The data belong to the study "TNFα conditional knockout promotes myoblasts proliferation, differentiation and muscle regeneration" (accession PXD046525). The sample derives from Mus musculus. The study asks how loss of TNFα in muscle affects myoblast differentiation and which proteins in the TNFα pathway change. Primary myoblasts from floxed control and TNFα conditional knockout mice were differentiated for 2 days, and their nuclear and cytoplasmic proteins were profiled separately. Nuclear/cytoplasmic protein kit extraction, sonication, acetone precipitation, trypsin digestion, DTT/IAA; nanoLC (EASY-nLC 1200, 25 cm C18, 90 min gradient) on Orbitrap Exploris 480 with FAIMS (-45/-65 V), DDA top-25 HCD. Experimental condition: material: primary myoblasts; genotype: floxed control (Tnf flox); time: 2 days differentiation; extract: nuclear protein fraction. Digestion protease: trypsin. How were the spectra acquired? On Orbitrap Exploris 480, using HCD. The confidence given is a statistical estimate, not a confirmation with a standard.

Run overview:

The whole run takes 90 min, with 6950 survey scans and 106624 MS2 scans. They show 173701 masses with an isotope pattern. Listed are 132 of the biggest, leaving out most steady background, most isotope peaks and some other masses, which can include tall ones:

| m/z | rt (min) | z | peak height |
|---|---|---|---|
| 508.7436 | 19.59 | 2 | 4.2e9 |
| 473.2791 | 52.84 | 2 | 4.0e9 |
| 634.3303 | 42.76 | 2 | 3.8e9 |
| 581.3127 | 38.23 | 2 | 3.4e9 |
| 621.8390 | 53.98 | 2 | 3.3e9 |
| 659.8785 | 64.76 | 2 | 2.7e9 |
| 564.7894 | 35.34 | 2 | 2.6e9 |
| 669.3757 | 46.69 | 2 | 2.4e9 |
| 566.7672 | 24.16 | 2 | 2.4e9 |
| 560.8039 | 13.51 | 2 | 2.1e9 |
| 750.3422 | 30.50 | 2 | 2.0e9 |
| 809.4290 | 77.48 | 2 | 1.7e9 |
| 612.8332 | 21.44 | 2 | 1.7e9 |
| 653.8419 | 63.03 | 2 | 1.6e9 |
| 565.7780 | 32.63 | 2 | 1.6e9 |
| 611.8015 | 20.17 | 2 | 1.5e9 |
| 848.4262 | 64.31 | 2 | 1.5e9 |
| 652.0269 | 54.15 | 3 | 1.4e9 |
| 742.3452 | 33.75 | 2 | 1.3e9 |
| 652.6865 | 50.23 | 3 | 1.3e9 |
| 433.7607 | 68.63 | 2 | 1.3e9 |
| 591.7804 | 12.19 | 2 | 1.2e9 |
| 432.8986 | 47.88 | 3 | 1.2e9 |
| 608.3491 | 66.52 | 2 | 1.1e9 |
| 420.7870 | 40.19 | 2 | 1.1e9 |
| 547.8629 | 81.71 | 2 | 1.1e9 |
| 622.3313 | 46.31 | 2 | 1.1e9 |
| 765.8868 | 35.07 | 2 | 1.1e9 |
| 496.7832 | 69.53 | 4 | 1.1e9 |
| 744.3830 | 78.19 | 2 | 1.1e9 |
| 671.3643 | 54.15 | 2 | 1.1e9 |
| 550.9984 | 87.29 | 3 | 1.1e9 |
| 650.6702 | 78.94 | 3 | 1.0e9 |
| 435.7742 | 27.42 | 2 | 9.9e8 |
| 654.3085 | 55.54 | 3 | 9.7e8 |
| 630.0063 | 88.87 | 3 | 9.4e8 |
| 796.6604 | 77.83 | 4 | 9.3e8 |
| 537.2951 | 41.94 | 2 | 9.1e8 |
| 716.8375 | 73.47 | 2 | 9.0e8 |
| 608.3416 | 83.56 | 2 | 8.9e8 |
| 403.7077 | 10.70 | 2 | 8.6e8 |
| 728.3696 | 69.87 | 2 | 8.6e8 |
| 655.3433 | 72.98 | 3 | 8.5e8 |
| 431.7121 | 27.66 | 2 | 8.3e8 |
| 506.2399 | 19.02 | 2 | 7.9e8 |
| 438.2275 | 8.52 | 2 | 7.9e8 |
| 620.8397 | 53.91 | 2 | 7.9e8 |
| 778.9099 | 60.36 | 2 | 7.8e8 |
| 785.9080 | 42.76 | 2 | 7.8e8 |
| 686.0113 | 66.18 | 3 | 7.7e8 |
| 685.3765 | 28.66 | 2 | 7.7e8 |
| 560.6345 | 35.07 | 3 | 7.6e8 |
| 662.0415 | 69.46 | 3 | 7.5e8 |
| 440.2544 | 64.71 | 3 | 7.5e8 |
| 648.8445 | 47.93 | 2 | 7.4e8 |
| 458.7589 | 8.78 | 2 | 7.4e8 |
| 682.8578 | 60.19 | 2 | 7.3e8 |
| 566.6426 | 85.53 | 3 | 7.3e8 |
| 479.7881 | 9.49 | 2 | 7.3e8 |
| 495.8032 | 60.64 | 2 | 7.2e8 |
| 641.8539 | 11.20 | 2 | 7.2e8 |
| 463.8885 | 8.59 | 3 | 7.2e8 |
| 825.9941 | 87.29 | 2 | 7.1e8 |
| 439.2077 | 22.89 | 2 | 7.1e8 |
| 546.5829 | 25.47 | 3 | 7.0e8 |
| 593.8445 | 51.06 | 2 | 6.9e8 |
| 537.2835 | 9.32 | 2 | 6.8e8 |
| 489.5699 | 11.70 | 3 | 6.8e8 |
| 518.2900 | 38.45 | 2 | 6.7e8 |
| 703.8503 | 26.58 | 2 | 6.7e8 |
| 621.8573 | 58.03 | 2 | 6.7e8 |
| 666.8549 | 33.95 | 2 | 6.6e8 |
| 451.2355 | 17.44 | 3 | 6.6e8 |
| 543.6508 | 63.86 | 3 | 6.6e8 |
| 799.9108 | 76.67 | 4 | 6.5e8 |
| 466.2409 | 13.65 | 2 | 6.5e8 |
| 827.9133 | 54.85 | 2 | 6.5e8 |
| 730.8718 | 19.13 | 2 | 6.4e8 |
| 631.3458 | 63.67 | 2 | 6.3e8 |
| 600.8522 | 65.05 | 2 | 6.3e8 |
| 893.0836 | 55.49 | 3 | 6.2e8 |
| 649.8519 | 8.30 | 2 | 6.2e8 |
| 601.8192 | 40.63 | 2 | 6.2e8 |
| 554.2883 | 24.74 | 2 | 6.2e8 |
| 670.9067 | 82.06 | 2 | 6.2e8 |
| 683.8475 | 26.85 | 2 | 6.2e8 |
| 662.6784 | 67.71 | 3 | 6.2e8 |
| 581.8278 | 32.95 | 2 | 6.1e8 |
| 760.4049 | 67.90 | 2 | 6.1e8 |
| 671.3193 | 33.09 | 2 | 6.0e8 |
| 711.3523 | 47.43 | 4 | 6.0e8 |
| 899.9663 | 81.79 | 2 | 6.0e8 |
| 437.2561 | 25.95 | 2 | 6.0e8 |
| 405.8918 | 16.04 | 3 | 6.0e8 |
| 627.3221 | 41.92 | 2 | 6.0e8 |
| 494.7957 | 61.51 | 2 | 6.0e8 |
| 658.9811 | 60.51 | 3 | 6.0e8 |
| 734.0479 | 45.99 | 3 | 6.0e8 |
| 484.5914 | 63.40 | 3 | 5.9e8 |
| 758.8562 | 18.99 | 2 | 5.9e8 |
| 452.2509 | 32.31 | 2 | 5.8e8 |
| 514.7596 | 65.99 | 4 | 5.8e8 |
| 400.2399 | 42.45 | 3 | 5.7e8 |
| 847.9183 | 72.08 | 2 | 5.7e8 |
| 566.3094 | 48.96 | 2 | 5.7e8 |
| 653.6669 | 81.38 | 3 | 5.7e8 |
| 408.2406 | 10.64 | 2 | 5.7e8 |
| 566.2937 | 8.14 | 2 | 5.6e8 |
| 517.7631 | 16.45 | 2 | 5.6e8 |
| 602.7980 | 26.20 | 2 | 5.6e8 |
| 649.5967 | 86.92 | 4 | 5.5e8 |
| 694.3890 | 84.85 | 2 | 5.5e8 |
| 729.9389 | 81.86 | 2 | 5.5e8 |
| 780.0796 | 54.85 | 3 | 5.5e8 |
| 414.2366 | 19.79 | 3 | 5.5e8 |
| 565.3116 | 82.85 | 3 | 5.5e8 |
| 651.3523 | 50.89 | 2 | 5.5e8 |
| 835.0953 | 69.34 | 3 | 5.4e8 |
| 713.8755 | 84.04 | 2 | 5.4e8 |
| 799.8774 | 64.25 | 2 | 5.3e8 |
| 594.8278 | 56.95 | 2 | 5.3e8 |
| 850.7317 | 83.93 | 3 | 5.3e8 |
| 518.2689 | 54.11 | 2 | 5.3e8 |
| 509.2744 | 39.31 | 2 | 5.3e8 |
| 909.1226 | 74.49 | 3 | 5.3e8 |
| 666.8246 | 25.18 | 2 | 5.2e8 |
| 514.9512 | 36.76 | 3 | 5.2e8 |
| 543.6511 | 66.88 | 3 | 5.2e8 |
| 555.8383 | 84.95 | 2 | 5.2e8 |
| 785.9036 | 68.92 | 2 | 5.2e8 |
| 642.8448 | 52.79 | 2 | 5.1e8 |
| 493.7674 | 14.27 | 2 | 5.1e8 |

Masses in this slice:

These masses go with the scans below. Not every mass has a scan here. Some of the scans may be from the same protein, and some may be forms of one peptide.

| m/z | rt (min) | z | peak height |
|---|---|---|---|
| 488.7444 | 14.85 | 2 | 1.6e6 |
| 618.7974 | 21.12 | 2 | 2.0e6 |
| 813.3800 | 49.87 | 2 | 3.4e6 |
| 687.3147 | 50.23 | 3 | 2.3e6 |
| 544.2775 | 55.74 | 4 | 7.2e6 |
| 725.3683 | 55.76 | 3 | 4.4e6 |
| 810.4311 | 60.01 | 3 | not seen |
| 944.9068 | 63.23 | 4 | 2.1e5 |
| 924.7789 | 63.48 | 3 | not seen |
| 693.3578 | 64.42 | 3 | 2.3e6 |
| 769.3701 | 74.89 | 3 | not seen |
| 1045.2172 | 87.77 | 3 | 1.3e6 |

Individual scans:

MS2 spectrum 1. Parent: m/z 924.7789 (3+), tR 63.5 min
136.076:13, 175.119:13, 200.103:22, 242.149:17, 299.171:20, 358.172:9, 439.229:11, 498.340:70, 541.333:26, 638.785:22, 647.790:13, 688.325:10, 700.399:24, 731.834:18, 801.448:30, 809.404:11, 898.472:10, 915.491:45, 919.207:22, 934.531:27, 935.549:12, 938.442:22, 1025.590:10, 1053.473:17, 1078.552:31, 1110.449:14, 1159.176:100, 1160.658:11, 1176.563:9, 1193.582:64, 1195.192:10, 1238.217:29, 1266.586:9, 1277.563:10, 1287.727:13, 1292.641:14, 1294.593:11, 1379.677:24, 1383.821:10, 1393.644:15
Annotation: {"136.076": "imm Y", "175.119": "y1", "242.149": "b2", "299.171": "b3", "498.340": "y4", "638.785": "b12-H2O++", "647.790": "b12++", "688.325": "b13-H2O++", "700.399": "y6", "731.834": "b14-H2O++", "801.448": "y7", "809.404": "b7", "898.472": "y8-NH3", "915.491": "y8", "938.442": "b8", "1053.473": "b9", "1078.552": "y9", "1176.563": "y10-NH3", "1193.582": "y10", "1277.563": "b12-NH3", "1292.641": "y11", "1379.677": "y12", "1393.644": "b13"}
Best hit: IQGMEHLEN(+0.98)GPSVSVDYNTSDPLIR
Reliability: 0.98
From: Tensin-1 (Tns1, E9Q0S6)

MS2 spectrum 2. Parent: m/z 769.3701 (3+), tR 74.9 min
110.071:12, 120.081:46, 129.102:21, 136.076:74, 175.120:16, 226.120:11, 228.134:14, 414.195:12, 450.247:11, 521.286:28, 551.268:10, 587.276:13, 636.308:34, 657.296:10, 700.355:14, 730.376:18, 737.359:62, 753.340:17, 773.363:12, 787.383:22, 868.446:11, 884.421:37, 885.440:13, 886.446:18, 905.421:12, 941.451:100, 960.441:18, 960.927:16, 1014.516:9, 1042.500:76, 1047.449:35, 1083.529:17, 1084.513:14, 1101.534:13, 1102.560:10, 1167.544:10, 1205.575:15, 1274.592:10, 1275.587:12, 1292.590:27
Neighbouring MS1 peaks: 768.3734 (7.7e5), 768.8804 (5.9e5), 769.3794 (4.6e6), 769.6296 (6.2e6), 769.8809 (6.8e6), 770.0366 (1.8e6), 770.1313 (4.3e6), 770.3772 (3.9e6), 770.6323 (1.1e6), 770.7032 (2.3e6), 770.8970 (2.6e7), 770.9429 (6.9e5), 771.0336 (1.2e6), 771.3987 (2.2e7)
Annotation: {"120.081": "imm F", "136.076": "imm Y", "175.120": "y1", "226.120": "b2-H2O", "228.134": "int(VQ)", "450.247": "y3", "521.286": "y4", "551.268": "b10++", "587.276": "b5", "636.308": "y5", "700.355": "b6", "737.359": "y6", "787.383": "b7", "868.446": "b8-H2O", "884.421": "y7", "886.446": "b8", "941.451": "y8", "1014.516": "b9", "1042.500": "y9", "1083.529": "b10-H2O", "1084.513": "b10-NH3", "1101.534": "b10", "1205.575": "y10", "1274.592": "y11-H2O", "1275.587": "y11-NH3", "1292.590": "y11"}
Best hit: DKDLDLSVQSYTGFTDAFQR
Reliability: 0.98
From: E3 ubiquitin-protein ligase DTX3L (Dtx3l, Q3UIR3)

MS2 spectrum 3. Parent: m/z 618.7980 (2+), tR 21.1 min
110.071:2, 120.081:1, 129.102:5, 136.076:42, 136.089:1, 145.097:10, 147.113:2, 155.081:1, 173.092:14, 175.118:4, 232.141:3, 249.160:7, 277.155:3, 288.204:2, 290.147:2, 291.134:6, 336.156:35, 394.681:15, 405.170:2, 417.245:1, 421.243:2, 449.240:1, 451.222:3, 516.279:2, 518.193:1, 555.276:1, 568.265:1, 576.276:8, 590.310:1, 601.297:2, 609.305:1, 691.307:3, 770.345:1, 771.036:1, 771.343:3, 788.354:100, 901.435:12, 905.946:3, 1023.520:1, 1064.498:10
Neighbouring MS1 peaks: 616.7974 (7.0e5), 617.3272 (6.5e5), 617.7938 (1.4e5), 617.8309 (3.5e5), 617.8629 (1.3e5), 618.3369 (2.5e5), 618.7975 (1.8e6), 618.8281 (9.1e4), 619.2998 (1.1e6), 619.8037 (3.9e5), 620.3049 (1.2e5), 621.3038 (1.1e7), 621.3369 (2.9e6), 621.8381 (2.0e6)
Annotation: {"136.076": "imm Y", "145.097": "a2", "155.081": "b2-H2O", "173.092": "b2", "175.118": "y1", "232.141": "y2", "249.160": "int(YL-CO)", "277.155": "int(YL)", "336.156": "b3", "394.681": "y7++", "421.243": "a4", "449.240": "b4", "451.222": "y8++", "576.276": "y5", "691.307": "y6", "770.345": "y7-H2O", "788.354": "y7", "901.435": "y8", "1064.498": "y9"}
Best hit: TAYLPDNTEGR
Reliability: 0.99
From: E3 ubiquitin-protein ligase DTX3L (Dtx3l, Q3UIR3)

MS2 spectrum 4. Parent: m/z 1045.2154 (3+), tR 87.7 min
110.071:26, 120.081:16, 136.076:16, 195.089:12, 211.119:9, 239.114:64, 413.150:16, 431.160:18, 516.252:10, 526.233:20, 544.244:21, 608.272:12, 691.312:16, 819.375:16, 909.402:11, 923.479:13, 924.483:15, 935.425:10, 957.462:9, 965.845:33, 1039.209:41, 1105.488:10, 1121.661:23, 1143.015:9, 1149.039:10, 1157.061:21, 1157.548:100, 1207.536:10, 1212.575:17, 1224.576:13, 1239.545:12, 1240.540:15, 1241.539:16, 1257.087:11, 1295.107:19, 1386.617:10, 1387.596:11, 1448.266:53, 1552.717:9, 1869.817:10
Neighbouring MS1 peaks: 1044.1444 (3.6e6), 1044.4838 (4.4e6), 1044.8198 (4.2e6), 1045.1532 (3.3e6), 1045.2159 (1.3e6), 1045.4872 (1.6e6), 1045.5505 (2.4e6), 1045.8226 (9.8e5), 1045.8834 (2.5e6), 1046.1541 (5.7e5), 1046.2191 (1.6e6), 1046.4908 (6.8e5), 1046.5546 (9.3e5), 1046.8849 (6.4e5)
Annotation: {"110.071": "imm H", "120.081": "imm F", "136.076": "imm Y", "211.119": "a2", "239.114": "b2", "957.462": "b17++", "965.845": "y25+++", "1039.209": "parent-H2O+++", "1121.661": "y9", "1448.266": "y25++"}
Best hit: HTPPDVEREPPDQSSIQVPVLLLEYFK
Reliability: 0.60
From: E3 ubiquitin-protein ligase DTX3L (Dtx3l, Q3UIR3), if the peptide is right

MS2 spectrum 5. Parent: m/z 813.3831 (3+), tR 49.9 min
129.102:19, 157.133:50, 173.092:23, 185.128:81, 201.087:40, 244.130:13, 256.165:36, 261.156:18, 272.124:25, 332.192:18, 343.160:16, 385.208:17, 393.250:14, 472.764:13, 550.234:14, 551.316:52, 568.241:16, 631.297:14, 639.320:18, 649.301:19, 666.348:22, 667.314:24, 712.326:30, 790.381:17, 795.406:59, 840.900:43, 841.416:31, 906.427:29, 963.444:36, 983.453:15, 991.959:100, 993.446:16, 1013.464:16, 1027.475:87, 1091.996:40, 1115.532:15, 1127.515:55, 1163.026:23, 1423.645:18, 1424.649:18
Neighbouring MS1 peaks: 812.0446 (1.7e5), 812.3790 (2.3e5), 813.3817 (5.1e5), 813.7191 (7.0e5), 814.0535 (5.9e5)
Annotation: {"129.102": "y1-H2O", "157.133": "a2", "173.092": "int(AE-CO)", "185.128": "b2", "201.087": "int(AE)", "244.130": "y2-NH3", "256.165": "b3", "261.156": "y2", "272.124": "int(AAE)", "332.192": "y3", "343.160": "int(AAEA)", "385.208": "b4", "712.326": "y13++", "790.381": "y14++", "840.900": "y15++", "906.427": "y16++", "963.444": "y17++", "983.453": "y18-NH3++", "991.959": "y18++", "1013.464": "y9", "1027.475": "y19++", "1091.996": "y20++", "1127.515": "y21++", "1163.026": "y22++", "1423.645": "y13", "1424.649": "y13 iso1"}
Best hit: LAAEAGNMTRPPTDASFNFDANK
Reliability: 0.99
From: Dystrobrevin beta (Dtnb, O70585)

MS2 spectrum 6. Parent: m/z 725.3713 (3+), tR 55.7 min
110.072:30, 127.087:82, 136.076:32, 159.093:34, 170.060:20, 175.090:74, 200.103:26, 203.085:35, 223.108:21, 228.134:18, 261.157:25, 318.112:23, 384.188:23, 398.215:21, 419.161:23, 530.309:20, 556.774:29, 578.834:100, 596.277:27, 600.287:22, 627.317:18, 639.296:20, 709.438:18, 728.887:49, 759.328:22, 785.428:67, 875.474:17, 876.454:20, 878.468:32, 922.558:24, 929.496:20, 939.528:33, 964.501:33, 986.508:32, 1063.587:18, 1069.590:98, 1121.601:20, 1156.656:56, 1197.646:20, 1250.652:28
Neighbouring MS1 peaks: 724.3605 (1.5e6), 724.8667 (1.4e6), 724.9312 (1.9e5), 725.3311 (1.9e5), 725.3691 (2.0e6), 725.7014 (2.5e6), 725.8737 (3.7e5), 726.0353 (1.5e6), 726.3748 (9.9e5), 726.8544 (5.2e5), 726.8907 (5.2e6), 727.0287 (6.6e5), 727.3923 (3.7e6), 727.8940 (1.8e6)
Annotation: {"110.072": "imm H", "159.093": "imm W", "175.090": "a2", "203.085": "b2", "228.134": "int(LN)", "261.157": "y2", "318.112": "b3", "398.215": "y3", "419.161": "b4", "530.309": "y9++", "578.834": "y10++", "709.438": "y6", "728.887": "y13++", "785.428": "y14++", "878.468": "y15++", "922.558": "y8", "986.508": "y17++", "1156.656": "y10"}
Best hit: AMDTWLNADPHNVVVLHNK
Reliability: 0.90
From: Tensin-1 (Tns1, E9Q0S6)

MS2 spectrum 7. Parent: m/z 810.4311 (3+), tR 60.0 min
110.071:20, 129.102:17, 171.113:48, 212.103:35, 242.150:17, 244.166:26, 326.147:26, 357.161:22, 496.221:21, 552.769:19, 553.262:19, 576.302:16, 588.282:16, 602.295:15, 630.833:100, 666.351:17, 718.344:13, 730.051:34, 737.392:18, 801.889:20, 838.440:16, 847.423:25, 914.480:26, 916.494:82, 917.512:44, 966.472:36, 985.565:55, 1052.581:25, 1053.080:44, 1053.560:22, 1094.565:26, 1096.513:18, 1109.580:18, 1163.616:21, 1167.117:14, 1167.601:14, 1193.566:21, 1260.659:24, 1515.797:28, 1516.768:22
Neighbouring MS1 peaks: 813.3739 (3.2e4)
Annotation: {"110.071": "imm H", "129.102": "y1-H2O", "171.113": "b2", "242.150": "b3", "244.166": "y2", "357.161": "int(PC(+57.02)V)", "730.051": "y20+++", "916.494": "y17++", "966.472": "b10", "985.565": "y9", "1094.565": "y20++"}
Best hit: VAAPC(+57.02)VPPSSHELVPITTETVPK
Reliability: 0.90
From: Tensin-1 (Tns1, E9Q0S6)

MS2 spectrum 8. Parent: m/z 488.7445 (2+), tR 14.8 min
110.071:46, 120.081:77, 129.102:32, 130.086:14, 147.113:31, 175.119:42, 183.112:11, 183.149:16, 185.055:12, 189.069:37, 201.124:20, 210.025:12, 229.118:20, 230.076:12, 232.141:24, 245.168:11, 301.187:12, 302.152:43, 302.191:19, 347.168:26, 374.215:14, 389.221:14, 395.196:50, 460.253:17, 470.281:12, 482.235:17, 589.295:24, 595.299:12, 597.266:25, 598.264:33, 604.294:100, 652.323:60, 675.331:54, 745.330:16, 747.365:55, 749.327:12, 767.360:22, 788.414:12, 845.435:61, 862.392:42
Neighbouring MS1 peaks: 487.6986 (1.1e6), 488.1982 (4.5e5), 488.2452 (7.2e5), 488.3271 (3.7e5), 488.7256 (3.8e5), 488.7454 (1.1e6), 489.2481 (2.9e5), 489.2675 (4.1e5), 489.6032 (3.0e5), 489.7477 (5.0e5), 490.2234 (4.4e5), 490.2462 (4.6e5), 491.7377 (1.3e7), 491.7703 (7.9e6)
Annotation: {"129.102": "y1-H2O", "130.086": "y1-NH3", "147.113": "y1", "189.069": "b2", "302.152": "b3", "604.294": "y6", "675.331": "y7", "788.414": "y8", "845.435": "y9"}
Best hit: MGLAPSSGEK
Reliability: 0.99
From: E3 ubiquitin-protein ligase DTX3L (Dtx3l, Q3UIR3)

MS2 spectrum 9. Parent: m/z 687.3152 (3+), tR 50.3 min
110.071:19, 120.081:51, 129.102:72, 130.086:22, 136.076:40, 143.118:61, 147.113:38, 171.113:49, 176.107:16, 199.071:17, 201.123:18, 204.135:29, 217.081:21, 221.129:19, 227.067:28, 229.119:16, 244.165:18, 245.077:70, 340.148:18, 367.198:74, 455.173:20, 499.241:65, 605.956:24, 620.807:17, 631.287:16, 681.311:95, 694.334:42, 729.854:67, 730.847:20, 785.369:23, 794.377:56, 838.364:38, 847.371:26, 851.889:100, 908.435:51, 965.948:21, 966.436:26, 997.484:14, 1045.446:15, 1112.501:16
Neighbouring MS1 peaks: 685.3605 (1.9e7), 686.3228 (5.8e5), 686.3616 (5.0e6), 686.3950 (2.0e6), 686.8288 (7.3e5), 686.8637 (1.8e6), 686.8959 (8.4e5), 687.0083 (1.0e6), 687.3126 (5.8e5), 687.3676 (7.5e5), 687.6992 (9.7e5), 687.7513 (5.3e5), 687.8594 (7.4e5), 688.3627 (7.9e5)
Annotation: {"120.081": "imm F", "129.102": "y1-H2O", "130.086": "y1-NH3", "136.076": "imm Y", "147.113": "y1", "201.123": "int(DL-CO)", "204.135": "y2", "217.081": "a2", "227.067": "b2-H2O", "229.119": "int(DL)", "245.077": "b2", "340.148": "b3-H2O", "367.198": "y3", "455.173": "b4-H2O", "499.241": "y8++", "605.956": "y15+++", "620.807": "y10++", "681.311": "parent-H2O+++", "694.334": "y11++", "729.854": "y12++", "785.369": "y13-H2O++", "794.377": "y13++", "838.364": "b14-H2O++", "847.371": "b14++", "851.889": "y14++", "908.435": "y15++", "965.948": "y16++", "997.484": "y8", "1045.446": "b9-H2O", "1112.501": "y9"}
Best hit: EDLDEAFKDDRFPDYGK
Reliability: 0.99
From: Tensin-1 (Tns1, E9Q0S6)

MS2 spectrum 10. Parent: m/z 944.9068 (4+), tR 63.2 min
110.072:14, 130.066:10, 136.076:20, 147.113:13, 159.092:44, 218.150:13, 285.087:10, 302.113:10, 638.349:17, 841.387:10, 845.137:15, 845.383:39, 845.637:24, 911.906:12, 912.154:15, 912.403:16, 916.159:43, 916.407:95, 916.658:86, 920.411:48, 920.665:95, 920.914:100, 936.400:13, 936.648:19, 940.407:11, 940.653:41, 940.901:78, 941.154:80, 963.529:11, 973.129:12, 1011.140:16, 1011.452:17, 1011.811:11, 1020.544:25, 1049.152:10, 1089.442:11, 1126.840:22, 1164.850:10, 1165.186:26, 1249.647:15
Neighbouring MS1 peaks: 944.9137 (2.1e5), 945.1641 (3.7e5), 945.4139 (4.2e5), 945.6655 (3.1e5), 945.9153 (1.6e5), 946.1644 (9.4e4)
Annotation: {"110.072": "imm H", "136.076": "imm Y", "147.113": "y1", "159.092": "imm W", "218.150": "y2", "302.113": "b2", "638.349": "y6", "920.411": "parent-H3PO4++++", "920.665": "parent-H3PO4++++ iso1", "920.914": "parent-H3PO4++++ iso2", "940.407": "parent-H2O++++", "940.653": "parent-NH3++++", "940.901": "parent-NH3++++ iso1", "941.154": "parent-NH3++++ iso2", "963.529": "y9", "1020.544": "y10", "1049.152": "y29+++", "1249.647": "y12"}
Best hit: WDS(+79.97)YDNFSGHREDGMEEVVGHTQGPLDGSLYAK
Reliability: 0.35
Other contenders: WDSYDNFS(+79.97)GHREDGMEEVVGHTQGPLDGSLYAK, 0.30; WDSY(+79.97)DNFSGHREDGMEEVVGHTQGPLDGSLYAK, 0.10
Too few site-determining ions to place the modification firmly.
From: Tensin-1 (Tns1, E9Q0S6), if the peptide is right

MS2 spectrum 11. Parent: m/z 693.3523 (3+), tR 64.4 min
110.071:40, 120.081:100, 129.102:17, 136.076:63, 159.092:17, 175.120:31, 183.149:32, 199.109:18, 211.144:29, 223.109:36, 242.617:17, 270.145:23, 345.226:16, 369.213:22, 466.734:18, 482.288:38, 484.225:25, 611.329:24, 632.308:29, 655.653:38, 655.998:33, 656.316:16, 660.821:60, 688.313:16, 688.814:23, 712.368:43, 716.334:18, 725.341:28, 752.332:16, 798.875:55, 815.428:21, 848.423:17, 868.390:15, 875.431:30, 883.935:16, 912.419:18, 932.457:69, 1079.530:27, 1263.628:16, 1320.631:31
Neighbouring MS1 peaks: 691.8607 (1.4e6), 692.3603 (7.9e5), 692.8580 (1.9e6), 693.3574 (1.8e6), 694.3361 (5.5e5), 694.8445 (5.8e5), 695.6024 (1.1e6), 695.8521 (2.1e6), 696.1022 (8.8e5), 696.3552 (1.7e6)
Annotation: {"110.071": "imm H", "120.081": "imm F", "136.076": "imm Y", "175.120": "y1", "183.149": "a2", "199.109": "int(PT)", "211.144": "b2", "270.145": "int(PTA)", "345.226": "y3", "369.213": "int(PTAV)", "466.734": "y8++", "482.288": "b5", "611.329": "y5", "632.308": "y11++", "655.653": "y18+++", "660.821": "y12++", "712.368": "y6", "716.334": "y13-H2O++", "725.341": "y13++", "798.875": "y14++", "815.428": "b8", "848.423": "y15++", "875.431": "y7", "883.935": "y16++", "932.457": "y8", "1079.530": "y9", "1263.628": "y11", "1320.631": "y12"}
Best hit: LPTAVFEGPSFGYTEHAVR
Reliability: 0.99
From: Dystrobrevin beta (Dtnb, O70585)

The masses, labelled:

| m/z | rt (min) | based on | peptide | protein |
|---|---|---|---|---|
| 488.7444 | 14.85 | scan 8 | MGLAPSSGEK | Dtx3l |
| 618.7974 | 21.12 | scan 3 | TAYLPDNTEGR | Dtx3l |
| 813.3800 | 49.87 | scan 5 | LAAEAGNMTRPPTDASFNFDANK | Dtnb |
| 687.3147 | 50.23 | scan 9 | EDLDEAFKDDRFPDYGK | Tns1 |
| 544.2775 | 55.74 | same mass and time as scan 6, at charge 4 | AMDTWLNADPHNVVVLHNK | Tns1 |
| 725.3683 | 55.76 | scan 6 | AMDTWLNADPHNVVVLHNK | Tns1 |
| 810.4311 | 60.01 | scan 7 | VAAPC(+57.02)VPPSSHELVPITTETVPK | Tns1 |
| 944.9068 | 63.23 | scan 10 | WDS(+79.97)YDNFSGHREDGMEEVVGHTQGPLDGSLYAK (only a guess) | Tns1, if the peptide is right |
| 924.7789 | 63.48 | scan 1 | IQGMEHLEN(+0.98)GPSVSVDYNTSDPLIR | Tns1 |
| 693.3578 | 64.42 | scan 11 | LPTAVFEGPSFGYTEHAVR | Dtnb |
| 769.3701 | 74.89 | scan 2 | DKDLDLSVQSYTGFTDAFQR | Dtx3l |
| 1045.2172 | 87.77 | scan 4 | HTPPDVEREPPDQSSIQVPVLLLEYFK (uncertain) | Dtx3l, if the peptide is right |

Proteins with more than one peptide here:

- Scans 1, 6, 7 and 9: 4 peptides of Tensin-1 (Tns1, E9Q0S6). These scans cover residues 104-126, 267-285, 454-470 and 482-506 of its 1888 residues. Scan 10 may belong here too.
- Scans 2, 3 and 8: 3 peptides of E3 ubiquitin-protein ligase DTX3L (Dtx3l, Q3UIR3). These scans cover residues 428-447, 514-523 and 669-679 of its 748 residues. Scan 4 may belong here too.
- Scans 5 and 11: 2 peptides of Dystrobrevin beta (Dtnb, O70585). These scans cover residues 177-195 and 412-434 of its 659 residues.